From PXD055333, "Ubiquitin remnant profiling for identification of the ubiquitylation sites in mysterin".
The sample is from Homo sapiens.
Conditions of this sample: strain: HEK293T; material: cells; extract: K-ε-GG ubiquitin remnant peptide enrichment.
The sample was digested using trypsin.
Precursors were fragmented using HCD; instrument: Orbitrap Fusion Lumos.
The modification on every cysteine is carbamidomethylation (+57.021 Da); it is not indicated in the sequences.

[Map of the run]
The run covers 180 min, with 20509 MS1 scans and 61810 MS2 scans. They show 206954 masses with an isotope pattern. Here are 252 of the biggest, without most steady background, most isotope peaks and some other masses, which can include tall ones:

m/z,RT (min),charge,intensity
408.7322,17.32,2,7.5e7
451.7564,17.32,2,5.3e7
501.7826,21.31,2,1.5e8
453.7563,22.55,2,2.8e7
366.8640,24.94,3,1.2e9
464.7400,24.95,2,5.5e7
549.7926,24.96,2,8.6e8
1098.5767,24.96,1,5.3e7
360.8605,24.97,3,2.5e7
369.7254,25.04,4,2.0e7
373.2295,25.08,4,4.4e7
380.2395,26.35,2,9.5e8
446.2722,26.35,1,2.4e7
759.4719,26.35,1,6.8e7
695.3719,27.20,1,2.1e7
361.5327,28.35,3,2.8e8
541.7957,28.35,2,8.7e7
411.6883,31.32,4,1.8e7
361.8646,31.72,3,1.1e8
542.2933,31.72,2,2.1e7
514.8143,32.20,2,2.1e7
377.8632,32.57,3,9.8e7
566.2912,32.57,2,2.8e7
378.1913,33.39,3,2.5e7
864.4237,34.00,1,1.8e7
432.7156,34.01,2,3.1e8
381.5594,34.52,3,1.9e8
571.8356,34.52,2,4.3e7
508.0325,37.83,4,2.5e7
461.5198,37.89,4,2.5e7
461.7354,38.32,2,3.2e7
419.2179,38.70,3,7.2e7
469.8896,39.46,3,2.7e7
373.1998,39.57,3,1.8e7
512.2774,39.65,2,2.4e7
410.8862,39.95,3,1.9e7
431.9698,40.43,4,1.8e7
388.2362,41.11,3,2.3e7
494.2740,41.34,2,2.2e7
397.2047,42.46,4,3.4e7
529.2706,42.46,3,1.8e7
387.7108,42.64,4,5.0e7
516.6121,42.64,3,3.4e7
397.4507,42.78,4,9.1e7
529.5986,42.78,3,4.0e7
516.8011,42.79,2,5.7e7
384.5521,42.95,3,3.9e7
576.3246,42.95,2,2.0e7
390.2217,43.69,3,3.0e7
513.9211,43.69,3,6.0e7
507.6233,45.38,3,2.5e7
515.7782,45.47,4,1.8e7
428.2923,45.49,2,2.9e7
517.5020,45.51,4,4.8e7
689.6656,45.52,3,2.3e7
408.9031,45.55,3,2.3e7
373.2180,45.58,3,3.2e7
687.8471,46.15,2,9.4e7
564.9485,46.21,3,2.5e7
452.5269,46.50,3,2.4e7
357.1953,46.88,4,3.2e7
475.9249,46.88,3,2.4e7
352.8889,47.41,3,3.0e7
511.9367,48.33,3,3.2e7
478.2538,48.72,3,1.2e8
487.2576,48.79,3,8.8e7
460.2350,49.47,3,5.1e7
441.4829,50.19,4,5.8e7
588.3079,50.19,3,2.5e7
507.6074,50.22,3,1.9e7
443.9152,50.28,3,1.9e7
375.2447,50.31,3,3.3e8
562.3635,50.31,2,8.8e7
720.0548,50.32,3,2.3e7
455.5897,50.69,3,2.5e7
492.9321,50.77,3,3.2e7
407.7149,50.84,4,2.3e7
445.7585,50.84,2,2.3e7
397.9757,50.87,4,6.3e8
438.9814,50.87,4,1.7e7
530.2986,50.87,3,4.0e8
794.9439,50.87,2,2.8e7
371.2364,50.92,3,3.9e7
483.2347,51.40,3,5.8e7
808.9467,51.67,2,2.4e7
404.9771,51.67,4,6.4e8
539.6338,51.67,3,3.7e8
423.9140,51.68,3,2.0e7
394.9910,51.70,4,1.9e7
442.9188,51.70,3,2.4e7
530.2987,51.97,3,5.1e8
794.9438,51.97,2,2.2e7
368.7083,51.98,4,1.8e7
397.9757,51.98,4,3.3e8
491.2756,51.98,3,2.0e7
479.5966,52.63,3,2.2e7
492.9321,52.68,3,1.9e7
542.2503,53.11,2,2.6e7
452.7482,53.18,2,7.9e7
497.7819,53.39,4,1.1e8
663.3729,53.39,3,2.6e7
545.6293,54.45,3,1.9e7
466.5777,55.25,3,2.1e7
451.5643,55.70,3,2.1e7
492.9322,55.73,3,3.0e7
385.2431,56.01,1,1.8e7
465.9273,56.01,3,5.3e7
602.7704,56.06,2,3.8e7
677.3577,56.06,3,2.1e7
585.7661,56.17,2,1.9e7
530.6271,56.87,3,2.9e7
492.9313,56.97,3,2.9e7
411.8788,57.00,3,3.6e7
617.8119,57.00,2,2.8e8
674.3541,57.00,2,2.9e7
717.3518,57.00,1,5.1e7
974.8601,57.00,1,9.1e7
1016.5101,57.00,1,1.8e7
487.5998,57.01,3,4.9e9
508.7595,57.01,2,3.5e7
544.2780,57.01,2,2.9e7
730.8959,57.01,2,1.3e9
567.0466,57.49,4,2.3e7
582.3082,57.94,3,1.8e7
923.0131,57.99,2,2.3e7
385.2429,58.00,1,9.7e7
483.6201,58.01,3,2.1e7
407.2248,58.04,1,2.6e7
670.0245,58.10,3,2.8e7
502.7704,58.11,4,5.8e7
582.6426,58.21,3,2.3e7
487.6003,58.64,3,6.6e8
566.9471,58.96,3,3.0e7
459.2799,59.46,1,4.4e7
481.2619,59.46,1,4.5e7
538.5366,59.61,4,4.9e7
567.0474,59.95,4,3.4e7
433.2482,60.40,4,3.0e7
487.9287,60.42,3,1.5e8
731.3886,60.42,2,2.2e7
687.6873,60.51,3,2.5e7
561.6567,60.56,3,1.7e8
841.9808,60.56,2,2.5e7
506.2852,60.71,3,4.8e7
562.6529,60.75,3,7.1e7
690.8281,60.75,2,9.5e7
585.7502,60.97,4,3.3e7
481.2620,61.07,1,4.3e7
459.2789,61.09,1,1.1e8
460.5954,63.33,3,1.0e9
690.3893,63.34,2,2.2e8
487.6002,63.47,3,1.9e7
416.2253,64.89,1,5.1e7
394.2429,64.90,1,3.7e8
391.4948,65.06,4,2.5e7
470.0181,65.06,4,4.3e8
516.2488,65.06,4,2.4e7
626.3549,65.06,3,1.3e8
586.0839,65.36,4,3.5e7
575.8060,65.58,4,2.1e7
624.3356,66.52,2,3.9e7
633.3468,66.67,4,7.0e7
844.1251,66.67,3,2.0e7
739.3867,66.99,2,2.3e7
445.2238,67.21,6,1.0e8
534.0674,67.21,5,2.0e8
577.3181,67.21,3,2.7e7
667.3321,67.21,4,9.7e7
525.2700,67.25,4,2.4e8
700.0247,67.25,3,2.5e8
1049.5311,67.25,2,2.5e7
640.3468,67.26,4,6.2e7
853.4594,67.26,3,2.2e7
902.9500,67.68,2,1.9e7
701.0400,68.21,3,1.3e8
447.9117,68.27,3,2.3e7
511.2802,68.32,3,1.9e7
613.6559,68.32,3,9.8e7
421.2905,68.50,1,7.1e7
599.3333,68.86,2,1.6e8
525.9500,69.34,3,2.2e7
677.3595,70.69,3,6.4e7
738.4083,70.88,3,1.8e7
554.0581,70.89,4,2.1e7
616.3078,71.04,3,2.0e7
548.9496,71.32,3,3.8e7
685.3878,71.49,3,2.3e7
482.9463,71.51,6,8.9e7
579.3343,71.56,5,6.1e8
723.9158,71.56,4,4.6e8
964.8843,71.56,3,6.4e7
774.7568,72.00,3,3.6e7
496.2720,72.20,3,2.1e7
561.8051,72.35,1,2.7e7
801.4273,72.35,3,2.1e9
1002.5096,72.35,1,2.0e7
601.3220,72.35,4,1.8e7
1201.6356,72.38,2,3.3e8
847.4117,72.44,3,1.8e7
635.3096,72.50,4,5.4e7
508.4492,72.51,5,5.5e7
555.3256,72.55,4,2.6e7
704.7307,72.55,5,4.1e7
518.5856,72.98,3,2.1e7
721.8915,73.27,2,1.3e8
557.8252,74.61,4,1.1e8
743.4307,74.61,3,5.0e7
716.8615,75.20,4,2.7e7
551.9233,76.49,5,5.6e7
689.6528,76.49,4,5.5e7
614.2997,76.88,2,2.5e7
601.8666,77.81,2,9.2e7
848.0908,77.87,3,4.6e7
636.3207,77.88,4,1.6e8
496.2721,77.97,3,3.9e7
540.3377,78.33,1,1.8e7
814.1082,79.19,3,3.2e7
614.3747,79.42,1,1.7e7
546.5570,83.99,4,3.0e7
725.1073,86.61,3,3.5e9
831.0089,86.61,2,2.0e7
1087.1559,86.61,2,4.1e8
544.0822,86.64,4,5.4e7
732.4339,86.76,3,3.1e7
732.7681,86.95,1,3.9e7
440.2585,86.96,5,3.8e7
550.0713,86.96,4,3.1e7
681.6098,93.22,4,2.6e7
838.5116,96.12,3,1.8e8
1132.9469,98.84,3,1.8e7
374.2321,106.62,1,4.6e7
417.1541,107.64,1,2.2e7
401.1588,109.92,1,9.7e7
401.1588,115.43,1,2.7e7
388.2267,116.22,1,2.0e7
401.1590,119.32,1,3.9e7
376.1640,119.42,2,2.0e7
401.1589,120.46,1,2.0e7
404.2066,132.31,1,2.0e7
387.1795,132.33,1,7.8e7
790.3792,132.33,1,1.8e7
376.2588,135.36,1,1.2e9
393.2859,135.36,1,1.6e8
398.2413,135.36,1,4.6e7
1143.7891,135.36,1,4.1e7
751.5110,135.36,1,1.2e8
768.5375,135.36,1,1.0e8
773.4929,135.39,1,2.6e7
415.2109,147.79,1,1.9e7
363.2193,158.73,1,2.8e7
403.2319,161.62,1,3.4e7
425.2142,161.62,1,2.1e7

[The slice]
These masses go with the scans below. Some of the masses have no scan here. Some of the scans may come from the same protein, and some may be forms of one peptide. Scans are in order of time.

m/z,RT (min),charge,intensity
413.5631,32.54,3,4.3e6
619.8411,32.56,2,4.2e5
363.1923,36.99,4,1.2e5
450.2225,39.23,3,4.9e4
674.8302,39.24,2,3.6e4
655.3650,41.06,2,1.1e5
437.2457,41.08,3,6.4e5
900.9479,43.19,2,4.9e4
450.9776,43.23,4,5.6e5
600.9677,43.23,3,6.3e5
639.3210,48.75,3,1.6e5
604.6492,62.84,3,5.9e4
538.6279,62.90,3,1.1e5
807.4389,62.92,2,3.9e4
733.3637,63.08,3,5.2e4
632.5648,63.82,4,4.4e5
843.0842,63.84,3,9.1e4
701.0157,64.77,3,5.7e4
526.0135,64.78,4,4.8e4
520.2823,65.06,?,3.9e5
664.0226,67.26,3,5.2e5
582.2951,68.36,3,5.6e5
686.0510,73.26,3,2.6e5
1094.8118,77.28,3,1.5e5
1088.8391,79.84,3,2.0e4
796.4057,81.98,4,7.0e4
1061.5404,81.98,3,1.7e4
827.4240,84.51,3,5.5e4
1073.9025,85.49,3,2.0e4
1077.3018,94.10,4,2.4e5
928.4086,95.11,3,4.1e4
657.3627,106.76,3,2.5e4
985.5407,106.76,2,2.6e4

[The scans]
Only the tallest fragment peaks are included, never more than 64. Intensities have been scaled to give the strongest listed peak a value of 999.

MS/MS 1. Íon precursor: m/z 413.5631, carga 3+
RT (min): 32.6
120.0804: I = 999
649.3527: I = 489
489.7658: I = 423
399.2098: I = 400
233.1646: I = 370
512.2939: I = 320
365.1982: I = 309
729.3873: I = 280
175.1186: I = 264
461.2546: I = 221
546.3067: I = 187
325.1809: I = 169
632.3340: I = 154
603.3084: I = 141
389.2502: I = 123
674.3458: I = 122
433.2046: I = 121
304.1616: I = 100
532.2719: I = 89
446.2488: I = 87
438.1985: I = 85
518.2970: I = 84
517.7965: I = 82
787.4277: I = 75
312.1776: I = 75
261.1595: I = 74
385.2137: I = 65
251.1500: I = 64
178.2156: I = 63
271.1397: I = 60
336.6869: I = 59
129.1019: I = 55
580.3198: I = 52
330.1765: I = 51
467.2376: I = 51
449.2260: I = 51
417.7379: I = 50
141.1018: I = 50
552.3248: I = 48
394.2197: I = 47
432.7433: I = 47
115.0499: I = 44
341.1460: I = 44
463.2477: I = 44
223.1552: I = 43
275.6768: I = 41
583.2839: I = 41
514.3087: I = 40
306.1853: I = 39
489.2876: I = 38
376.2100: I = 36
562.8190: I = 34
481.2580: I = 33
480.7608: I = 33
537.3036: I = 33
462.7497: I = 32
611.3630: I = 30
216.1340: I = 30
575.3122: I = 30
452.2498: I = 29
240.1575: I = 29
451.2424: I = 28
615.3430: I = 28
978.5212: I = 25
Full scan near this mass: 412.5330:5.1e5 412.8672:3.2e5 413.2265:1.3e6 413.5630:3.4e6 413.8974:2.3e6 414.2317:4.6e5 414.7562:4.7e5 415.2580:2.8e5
Annotated peaks: 120.0804 imm F, 175.1186 y1, 223.1552 internal-HI-CO, 233.1646 a2, 251.1500 internal-HI, 261.1595 b2, 312.1776 y2, 325.1809 y5²⁺, 330.1765 internal-SK(gg), 399.2098 y3, 446.2488 y6²⁺, 449.2260 internal-SK(gg)H-H2O, 467.2376 internal-SK(gg)H, 480.7608 y7-H2O²⁺, 481.2580 y7-H2O²⁺+i, 489.7658 y7²⁺, 512.2939 y4, 537.3036 y8-H2O²⁺, 546.3067 y8²⁺, 580.3198 internal-LSK(gg)H, 649.3527 y5, 978.5212 y7
Proposed peptide: FLSK(gg)HISHR
Confidence in the match: very high

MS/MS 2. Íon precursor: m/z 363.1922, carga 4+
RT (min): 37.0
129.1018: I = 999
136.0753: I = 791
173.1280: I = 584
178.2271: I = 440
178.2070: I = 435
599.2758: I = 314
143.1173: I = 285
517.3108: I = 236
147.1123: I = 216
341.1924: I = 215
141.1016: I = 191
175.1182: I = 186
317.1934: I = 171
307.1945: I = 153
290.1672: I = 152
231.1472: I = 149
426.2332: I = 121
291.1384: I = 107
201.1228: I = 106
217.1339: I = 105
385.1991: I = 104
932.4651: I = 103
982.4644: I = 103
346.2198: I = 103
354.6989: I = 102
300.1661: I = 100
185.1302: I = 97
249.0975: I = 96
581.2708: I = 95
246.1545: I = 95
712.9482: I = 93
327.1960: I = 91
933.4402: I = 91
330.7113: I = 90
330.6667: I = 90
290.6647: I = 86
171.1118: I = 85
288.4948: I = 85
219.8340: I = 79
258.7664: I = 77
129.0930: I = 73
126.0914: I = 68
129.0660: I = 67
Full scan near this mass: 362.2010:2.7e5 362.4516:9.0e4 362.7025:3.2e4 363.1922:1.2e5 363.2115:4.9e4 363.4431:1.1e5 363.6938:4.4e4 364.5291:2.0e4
Annotated peaks: 129.1018 y1-H2O, 136.0753 imm Y, 147.1123 y1, 291.1384 y5-H2O²⁺, 341.1924 y3, 385.1991 y7²⁺, 581.2708 y5-H2O, 599.2758 y5
Proposed peptide: K(gg)FKYGIEEHGK
Confidence in the match: low
Next best: KFK(gg)YGIEEHGK [low]

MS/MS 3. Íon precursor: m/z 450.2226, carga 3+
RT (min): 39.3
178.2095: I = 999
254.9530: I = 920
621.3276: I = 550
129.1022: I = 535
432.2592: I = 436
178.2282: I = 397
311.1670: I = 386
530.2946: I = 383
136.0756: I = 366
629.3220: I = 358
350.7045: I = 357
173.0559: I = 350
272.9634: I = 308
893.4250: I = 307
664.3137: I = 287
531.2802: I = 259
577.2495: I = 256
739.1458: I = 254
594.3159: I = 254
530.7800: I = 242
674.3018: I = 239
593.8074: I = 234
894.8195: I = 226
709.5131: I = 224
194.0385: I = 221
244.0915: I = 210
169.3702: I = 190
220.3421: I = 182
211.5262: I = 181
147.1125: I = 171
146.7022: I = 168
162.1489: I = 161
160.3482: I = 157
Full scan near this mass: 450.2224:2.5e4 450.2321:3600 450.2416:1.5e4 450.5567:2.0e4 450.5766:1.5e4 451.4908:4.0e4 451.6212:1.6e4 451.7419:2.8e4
Annotated peaks: 129.1022 y1-H2O, 147.1125 y1, 173.0559 b2, 244.0915 b3, 664.3137 y4, 893.4250 y7
Proposed peptide: DGALVGTACK(gg)DK
Confidence in the match: high

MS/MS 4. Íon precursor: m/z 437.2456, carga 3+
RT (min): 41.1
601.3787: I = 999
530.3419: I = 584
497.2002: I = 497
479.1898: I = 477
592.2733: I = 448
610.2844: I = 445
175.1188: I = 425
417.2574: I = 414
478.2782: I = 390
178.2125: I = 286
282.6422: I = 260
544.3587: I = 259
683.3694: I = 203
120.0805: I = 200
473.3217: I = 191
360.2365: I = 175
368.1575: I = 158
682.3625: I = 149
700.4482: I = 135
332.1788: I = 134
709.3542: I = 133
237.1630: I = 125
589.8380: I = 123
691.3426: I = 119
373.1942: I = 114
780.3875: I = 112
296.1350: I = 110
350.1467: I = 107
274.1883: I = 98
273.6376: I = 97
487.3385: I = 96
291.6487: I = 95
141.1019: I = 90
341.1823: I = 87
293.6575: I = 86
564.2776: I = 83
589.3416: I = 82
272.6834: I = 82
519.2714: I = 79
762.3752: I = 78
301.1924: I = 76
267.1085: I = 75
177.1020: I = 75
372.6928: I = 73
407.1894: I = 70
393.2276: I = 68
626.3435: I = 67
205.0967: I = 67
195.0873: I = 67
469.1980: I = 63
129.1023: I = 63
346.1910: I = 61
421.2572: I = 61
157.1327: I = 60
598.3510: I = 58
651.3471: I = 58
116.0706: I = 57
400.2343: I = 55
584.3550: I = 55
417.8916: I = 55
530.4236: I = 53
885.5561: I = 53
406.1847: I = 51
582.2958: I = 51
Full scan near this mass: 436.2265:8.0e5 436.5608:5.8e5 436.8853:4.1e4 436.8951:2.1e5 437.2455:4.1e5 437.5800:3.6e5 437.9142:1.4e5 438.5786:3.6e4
Annotated peaks: 175.1188 y1, 267.1085 internal-HE, 301.1924 y4²⁺, 350.1467 b3-H2O, 368.1575 b3, 400.2343 y2-NH3, 417.2574 y2, 479.1898 b4-H2O, 497.2002 b4, 530.3419 y3, 584.3550 y4-NH3, 592.2733 b5-H2O, 601.3787 y4, 610.2844 b5, 691.3426 b6-H2O, 700.4482 y5, 709.3542 b6, 762.3752 b7-H2O, 780.3875 b7
Proposed peptide: ETHEIVALK(gg)R
Confidence in the match: very high

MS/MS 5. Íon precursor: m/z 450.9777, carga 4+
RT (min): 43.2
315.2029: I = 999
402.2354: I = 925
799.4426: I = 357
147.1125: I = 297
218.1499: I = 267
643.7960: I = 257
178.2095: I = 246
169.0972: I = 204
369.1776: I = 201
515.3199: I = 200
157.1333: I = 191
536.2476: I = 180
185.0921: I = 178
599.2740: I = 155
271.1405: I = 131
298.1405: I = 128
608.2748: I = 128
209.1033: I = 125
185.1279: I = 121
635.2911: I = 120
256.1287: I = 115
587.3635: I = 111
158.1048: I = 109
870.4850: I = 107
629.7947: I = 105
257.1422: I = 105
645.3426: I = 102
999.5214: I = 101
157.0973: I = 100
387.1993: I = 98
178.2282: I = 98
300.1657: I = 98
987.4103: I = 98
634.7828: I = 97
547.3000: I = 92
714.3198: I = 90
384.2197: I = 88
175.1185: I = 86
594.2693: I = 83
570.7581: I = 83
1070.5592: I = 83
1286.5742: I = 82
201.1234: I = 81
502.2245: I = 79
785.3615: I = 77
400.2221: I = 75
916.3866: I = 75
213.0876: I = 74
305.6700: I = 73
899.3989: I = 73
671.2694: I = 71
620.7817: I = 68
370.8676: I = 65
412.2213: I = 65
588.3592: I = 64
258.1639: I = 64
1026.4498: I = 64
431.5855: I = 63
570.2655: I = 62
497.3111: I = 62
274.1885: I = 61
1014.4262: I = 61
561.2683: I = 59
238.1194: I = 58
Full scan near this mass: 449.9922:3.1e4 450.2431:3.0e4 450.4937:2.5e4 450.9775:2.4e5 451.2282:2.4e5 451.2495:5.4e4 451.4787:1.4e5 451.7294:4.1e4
Annotated peaks: 147.1125 y1, 157.0973 internal-SP-CO, 157.1333 internal-AL-CO, 158.1048 y3²⁺, 169.0972 internal-PA, 185.0921 internal-SP, 185.1279 internal-AL, 201.1234 y2-NH3, 209.1033 internal-HA, 213.0876 internal-DP, 218.1499 y2, 238.1194 internal-SPA-H2O, 256.1287 internal-SPA, 258.1639 y5²⁺, 300.1657 b2, 315.2029 y3, 384.2197 y4-H2O, 387.1993 b3, 402.2354 y4, 497.3111 y5-H2O, 502.2245 b4, 515.3199 y5, 536.2476 b9²⁺, 570.2655 internal-PYHAT, 570.7581 b10-H2O²⁺, 599.2740 b5, 608.2748 b11²⁺, 634.7828 b12-H2O²⁺, 643.7960 b12²⁺, 899.3989 b7, 1286.5742 b12
Proposed peptide: GK(gg)SDPYHATSGALSPAK
Confidence in the match: very high

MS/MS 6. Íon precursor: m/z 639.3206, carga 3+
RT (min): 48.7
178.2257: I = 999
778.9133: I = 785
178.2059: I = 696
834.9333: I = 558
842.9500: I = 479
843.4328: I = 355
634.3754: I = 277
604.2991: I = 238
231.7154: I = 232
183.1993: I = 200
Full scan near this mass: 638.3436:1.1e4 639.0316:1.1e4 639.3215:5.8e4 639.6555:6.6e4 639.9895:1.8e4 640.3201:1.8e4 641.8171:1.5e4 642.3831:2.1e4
Annotated peaks: 634.3754 y10²⁺, 778.9133 y12²⁺, 842.9500 y13²⁺
Proposed peptide: ACQCEGK(gg)DNRIPLLK
Confidence in the match: low
Next best: ACQCEGKDNRIPLLK(gg) [very low]

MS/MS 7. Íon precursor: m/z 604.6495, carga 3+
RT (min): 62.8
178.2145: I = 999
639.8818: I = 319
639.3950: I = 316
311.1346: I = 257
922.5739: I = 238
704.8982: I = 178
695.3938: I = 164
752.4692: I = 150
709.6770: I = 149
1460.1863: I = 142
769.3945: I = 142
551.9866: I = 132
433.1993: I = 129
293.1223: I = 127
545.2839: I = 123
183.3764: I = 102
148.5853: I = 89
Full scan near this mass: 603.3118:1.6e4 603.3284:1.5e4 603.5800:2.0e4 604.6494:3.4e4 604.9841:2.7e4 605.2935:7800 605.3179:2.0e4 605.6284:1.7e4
Annotated peaks: 639.3950 y4, 639.8818 y10²⁺, 695.3938 y11-H2O²⁺, 752.4692 y5, 922.5739 y7
Proposed peptide: EGSMENEIAVLHK(gg)IK
Confidence in the match: moderate
Next best: EGSMENEIAVLHKIK(gg) [very low]

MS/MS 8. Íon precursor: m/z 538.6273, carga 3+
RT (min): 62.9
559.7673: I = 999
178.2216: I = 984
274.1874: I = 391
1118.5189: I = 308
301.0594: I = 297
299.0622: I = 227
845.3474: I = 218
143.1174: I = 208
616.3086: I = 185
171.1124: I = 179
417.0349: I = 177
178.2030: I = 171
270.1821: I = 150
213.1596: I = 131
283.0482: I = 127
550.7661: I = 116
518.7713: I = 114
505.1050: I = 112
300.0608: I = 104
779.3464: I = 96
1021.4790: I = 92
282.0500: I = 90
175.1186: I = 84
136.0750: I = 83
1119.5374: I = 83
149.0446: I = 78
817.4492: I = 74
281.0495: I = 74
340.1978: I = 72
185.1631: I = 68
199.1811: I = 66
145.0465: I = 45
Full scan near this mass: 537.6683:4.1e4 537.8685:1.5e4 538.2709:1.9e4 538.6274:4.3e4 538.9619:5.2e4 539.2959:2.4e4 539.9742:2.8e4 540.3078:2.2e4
Annotated peaks: 143.1174 a2, 171.1124 b2, 175.1186 y1, 185.1631 internal-LV-CO, 213.1596 internal-LV, 270.1821 b3, 274.1874 y2, 340.1978 internal-PK(gg), 550.7661 y8-H2O²⁺, 559.7673 y8²⁺, 616.3086 y9²⁺, 779.3464 y6, 845.3474 internal-PK(gg)TECD, 1021.4790 y7, 1118.5189 y8
Proposed peptide: GLVLLPK(gg)TECDVR
Confidence in the match: very high

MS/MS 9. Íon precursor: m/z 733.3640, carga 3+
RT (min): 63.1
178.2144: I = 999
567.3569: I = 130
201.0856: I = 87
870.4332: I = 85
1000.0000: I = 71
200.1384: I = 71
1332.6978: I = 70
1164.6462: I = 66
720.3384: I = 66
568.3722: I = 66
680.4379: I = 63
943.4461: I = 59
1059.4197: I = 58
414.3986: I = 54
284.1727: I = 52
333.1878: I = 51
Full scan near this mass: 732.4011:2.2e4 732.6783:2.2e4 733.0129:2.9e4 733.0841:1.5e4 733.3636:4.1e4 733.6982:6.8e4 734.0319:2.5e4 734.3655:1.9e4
Annotated peaks: 201.0856 b2, 284.1727 y2, 567.3569 y5, 680.4379 y6, 720.3384 y13-NH3²⁺
Proposed peptide: EALEGK(gg)EGSMENEIAVLHK
Confidence in the match: low

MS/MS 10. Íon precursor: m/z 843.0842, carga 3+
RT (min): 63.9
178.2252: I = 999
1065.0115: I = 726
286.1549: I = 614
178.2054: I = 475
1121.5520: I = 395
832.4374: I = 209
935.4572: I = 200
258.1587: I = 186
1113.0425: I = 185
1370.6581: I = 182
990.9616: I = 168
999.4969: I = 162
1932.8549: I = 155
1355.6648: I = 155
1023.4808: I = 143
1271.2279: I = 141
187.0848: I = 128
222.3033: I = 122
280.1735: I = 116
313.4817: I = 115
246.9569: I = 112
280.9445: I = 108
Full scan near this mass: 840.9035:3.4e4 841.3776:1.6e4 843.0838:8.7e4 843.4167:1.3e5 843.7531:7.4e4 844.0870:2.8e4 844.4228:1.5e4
Annotated peaks: 258.1587 a2, 286.1549 b2, 832.4374 y6, 935.4572 y16²⁺, 990.9616 y17-NH3²⁺, 999.4969 y17²⁺, 1065.0115 y18²⁺, 1113.0425 y19-NH3²⁺, 1121.5520 y19²⁺, 1355.6648 y11
Proposed peptide: VWIMQNETGISHDAIAQESK(gg)R
Confidence in the match: high

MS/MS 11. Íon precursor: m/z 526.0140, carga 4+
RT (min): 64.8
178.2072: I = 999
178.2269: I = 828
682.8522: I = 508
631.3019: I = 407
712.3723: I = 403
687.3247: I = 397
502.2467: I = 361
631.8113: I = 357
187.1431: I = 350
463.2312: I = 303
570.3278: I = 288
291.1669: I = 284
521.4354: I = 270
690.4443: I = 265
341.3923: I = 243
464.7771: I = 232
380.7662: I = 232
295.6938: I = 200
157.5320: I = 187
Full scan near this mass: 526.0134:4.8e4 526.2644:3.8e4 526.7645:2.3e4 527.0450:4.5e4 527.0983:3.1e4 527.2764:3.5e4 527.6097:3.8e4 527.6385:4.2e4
Annotated peaks: 291.1669 y3, 502.2467 b3, 631.3019 y11²⁺, 712.3723 b5
Proposed peptide: K(gg)QMPLQFDLCNHIASGK
Confidence in the match: high

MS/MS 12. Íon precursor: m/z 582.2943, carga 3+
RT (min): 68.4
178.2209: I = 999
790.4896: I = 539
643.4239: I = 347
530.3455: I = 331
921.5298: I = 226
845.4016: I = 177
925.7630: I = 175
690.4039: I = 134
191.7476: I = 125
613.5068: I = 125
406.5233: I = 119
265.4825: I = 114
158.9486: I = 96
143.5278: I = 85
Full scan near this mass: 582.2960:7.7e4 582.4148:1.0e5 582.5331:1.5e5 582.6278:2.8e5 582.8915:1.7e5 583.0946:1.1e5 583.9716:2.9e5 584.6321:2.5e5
Annotated peaks: 530.3455 y3, 643.4239 y4, 790.4896 y5, 921.5298 y6
Proposed peptide: GTTSYADQMFLLK(gg)R
Confidence in the match: high

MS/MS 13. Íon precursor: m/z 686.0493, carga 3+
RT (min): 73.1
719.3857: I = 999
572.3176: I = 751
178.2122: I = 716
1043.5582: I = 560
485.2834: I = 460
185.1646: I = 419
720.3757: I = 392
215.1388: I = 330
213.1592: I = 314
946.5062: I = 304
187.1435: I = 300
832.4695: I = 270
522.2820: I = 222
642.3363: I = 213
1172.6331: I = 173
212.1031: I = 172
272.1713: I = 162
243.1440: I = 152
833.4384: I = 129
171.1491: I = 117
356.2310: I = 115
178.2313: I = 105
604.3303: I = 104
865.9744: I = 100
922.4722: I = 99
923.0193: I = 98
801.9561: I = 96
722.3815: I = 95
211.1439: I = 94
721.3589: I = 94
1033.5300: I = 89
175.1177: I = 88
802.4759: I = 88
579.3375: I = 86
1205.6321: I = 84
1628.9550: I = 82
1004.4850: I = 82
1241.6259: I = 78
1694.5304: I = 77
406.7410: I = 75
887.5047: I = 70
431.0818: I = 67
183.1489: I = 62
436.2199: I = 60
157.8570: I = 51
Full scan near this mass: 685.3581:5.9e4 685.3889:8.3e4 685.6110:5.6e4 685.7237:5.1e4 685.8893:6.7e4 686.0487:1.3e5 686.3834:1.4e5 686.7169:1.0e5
Annotated peaks: 175.1177 y1, 185.1646 a2, 213.1592 b2, 243.1440 y4²⁺, 356.2310 internal-LK(gg), 485.2834 y4, 572.3176 y5, 604.3303 b10-NH3²⁺, 719.3857 y6, 832.4695 y7, 946.5062 y8, 1033.5300 y9
Proposed peptide: LVLK(gg)NLNNSNLFSPVNR
Confidence in the match: very high

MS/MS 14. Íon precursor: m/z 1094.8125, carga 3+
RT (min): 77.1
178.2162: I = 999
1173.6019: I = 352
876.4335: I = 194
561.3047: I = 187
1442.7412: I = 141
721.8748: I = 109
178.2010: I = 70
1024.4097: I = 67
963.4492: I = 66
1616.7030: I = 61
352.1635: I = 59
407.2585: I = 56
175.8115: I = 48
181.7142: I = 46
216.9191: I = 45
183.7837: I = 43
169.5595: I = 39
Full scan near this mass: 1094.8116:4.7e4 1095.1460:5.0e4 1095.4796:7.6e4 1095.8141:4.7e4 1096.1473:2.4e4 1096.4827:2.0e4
Annotated peaks: 561.3047 y5, 721.8748 y14²⁺, 876.4335 y8, 1024.4097 b8, 1173.6019 y11, 1442.7412 y14
Proposed peptide: DCGSQK(gg)YAYFN(deam)GCSSPTAPLSPMSPPGYK
Confidence in the match: low

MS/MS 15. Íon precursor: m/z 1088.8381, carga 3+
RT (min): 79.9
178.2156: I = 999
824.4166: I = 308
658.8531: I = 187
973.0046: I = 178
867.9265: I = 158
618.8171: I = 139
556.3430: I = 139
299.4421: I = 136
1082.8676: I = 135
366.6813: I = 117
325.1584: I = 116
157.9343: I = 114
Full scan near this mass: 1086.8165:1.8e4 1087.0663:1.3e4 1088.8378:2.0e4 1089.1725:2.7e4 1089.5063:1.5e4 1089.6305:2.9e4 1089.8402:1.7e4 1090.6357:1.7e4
Annotated peaks: 556.3430 internal-K(gg)LVT, 658.8531 y11²⁺, 824.4166 y14²⁺, 867.9265 y15²⁺, 973.0046 y17²⁺
Proposed peptide: YAYFN(deam)GCSSPTAPLSPM(ox)SPPGYK(gg)LVTGDR
Confidence in the match: low

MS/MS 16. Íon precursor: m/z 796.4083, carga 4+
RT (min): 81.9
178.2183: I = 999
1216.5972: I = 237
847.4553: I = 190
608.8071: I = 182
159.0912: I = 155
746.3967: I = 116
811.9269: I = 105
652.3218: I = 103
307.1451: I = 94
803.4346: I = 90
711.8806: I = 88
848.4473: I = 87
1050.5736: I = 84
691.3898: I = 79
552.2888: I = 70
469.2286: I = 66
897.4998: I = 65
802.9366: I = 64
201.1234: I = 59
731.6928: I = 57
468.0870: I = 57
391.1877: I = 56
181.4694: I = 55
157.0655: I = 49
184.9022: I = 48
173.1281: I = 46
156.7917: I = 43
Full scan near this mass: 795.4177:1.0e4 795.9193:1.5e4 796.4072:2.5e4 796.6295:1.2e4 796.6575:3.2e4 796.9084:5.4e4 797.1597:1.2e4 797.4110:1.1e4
Annotated peaks: 159.0912 imm W, 173.1281 internal-SL-CO, 201.1234 internal-SL, 307.1451 y2, 608.8071 y11²⁺, 652.3218 y12²⁺, 691.3898 y6, 711.8806 b11²⁺, 746.3967 b12-H2O²⁺, 802.9366 b13-H2O²⁺, 803.4346 b13-NH3²⁺, 811.9269 b13²⁺, 847.4553 b14²⁺, 1216.5972 y11
Proposed peptide: LK(gg)LQGHQDQIFSLAWSPDGQQLATVCK
Confidence in the match: high

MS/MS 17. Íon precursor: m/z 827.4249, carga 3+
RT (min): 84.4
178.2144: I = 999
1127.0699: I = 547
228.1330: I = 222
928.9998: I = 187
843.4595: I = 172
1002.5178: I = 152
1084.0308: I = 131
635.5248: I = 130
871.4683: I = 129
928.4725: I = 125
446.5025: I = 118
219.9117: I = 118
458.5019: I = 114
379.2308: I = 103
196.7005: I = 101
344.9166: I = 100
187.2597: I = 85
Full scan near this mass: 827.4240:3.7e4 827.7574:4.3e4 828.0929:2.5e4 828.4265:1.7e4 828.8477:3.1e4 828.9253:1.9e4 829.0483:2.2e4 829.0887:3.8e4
Annotated peaks: 228.1330 b2, 843.4595 y7, 928.4725 y15²⁺, 1127.0699 y18²⁺
Proposed peptide: VQSYFDGIK(gg)ADWLDSIRPQK
Confidence in the match: low

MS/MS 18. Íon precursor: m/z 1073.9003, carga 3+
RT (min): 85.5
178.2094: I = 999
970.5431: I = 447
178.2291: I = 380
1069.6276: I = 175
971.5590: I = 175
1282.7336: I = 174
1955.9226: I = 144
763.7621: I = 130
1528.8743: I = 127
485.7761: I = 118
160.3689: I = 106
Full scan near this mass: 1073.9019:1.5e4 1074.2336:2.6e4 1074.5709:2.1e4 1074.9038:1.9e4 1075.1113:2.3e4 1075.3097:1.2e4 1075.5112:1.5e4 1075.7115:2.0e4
Annotated peaks: 485.7761 y8²⁺, 970.5431 y8, 1069.6276 y9, 1282.7336 y11
Proposed peptide: LPDYKPYPMYPATTSLVNVVPK(gg)LNATGR
Confidence in the match: low

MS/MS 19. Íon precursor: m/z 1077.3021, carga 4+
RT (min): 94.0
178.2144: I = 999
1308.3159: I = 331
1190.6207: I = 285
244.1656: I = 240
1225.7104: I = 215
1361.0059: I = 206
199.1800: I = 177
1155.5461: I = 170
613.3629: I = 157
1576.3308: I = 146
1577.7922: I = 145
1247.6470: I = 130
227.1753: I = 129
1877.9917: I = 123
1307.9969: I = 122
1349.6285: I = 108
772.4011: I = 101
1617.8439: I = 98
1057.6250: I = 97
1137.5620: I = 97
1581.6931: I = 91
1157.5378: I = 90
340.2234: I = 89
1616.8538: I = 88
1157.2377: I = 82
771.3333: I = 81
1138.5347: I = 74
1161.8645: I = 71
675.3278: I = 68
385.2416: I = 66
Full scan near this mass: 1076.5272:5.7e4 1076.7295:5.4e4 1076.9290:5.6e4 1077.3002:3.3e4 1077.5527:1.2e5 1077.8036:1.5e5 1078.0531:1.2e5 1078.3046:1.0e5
Annotated peaks: 199.1800 a2, 227.1753 b2, 244.1656 y2, 385.2416 b4, 613.3629 y12²⁺, 771.3333 internal-PTEEQW, 772.4011 internal-PSMTK(gg)L, 1057.6250 y10, 1137.5620 b10-H2O, 1138.5347 b10-NH3, 1155.5461 b10, 1190.6207 y21²⁺, 1225.7104 y12, 1307.9969 y33³⁺, 1576.3308 y27²⁺, 1616.8538 y15, 1617.8439 y15+i
Proposed peptide: LLGTPTEEQWPSMTK(gg)LPDYKPYPMYPATTSLVNVVPK
Confidence in the match: low
Next best: LLGTPTEEQWPSMTKLPDYK(gg)PYPMYPATTSLVNVVPK [very low]

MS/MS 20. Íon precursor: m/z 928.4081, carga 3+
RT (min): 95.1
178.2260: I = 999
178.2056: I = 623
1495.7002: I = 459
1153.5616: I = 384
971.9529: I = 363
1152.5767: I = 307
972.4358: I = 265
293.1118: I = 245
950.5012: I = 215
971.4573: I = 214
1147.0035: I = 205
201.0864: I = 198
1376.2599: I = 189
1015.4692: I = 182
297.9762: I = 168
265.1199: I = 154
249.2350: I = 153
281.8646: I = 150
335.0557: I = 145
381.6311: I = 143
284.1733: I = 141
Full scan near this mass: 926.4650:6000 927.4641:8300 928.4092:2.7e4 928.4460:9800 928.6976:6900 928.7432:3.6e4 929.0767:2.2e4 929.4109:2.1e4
Annotated peaks: 201.0864 b2, 950.5012 y7, 971.4573 y15²⁺, 971.9529 y15²⁺+i, 1152.5767 y9, 1495.7002 y12
Proposed peptide: AEYEFDSPYWDDISDSAK(gg)DFIR
Confidence in the match: low

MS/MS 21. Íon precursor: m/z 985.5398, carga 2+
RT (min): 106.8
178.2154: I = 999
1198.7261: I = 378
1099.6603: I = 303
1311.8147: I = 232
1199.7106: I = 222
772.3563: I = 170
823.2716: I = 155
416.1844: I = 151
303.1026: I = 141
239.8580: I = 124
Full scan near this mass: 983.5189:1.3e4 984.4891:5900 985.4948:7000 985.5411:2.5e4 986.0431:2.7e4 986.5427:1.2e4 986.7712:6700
Annotated peaks: 303.1026 b2, 416.1844 b3, 772.3563 b6, 1099.6603 y9, 1198.7261 y10, 1311.8147 y11
Proposed peptide: (ac)-MELENIVANSLLLK(gg)AR
Confidence in the match: high

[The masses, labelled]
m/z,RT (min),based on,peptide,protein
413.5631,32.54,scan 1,FLSK(gg)HISHR,GDPD1
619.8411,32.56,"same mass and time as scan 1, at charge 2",FLSK(gg)HISHR,GDPD1
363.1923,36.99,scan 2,K(gg)FKYGIEEHGK (site uncertain),GJA1
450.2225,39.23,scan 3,DGALVGTACK(gg)DK,CORO7
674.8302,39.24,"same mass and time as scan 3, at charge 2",DGALVGTACK(gg)DK,CORO7
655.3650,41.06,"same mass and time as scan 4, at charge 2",ETHEIVALK(gg)R,CDK5
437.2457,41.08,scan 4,ETHEIVALK(gg)R,CDK5
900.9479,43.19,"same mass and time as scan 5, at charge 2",GK(gg)SDPYHATSGALSPAK,GJA1
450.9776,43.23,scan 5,GK(gg)SDPYHATSGALSPAK,GJA1
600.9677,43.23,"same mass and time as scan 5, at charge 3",GK(gg)SDPYHATSGALSPAK,GJA1
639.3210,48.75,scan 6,ACQCEGK(gg)DNRIPLLK (only a guess),"GDPD1, if the peptide is right"
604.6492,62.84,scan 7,EGSMENEIAVLHK(gg)IK (site uncertain),CAMK1
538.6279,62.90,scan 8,GLVLLPK(gg)TECDVR,CORO7
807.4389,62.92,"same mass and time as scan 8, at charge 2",GLVLLPK(gg)TECDVR,CORO7
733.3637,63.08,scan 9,EALEGK(gg)EGSMENEIAVLHK (uncertain),"CAMK1, if the peptide is right"
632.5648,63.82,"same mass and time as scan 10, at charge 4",VWIMQNETGISHDAIAQESK(gg)R,ZC3H7A
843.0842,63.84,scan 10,VWIMQNETGISHDAIAQESK(gg)R,ZC3H7A
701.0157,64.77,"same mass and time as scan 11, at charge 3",K(gg)QMPLQFDLCNHIASGK,ZC3H7A
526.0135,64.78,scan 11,K(gg)QMPLQFDLCNHIASGK,ZC3H7A
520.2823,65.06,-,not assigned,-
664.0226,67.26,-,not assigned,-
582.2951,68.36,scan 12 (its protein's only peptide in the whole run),GTTSYADQMFLLK(gg)R,TRPC4AP (rests on one peptide)
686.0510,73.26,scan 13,LVLK(gg)NLNNSNLFSPVNR,NUP98
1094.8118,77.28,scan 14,DCGSQK(gg)YAYFN(deam)GCSSPTAPLSPMSPPGYK (uncertain),"GJA1, if the peptide is right"
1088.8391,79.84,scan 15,YAYFN(deam)GCSSPTAPLSPM(ox)SPPGYK(gg)LVTGDR (uncertain),"GJA1, if the peptide is right"
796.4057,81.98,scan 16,LK(gg)LQGHQDQIFSLAWSPDGQQLATVCK,CORO7
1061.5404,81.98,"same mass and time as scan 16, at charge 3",LK(gg)LQGHQDQIFSLAWSPDGQQLATVCK,CORO7
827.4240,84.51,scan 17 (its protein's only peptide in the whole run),VQSYFDGIK(gg)ADWLDSIRPQK (uncertain),"PARL, if the peptide is right (rests on one peptide)"
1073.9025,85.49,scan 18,LPDYKPYPMYPATTSLVNVVPK(gg)LNATGR (uncertain),"CDK5, if the peptide is right"
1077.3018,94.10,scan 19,LLGTPTEEQWPSMTK(gg)LPDYKPYPMYPATTSLVNVVPK (only a guess),"CDK5, if the peptide is right"
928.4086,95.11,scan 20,AEYEFDSPYWDDISDSAK(gg)DFIR (uncertain),"CAMK1 (or a close relative), if the peptide is right"
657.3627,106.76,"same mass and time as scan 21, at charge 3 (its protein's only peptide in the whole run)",(ac)-MELENIVANSLLLK(gg)AR,GRK4 (rests on one peptide)
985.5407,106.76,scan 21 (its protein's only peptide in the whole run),(ac)-MELENIVANSLLLK(gg)AR,GRK4 (rests on one peptide)

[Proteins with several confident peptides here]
- Scans 2 and 5: 2 peptides of Gap junction alpha-1 protein (GJA1, P17302). These scans cover residues 134-144 and 242-258 of its 382 residues. Scans 14 and 15 may belong here too.
- Scans 3, 8 and 16: 3 peptides of Coronin-7 (CORO7, P57737). These scans cover residues 179-190, 631-657 and 781-793 of its 925 residues.
- Scans 10 and 11: 2 peptides of Zinc finger CCCH domain-containing protein 7A (ZC3H7A, Q8IWR0). These scans cover residues 660-680 and 766-782 of its 971 residues.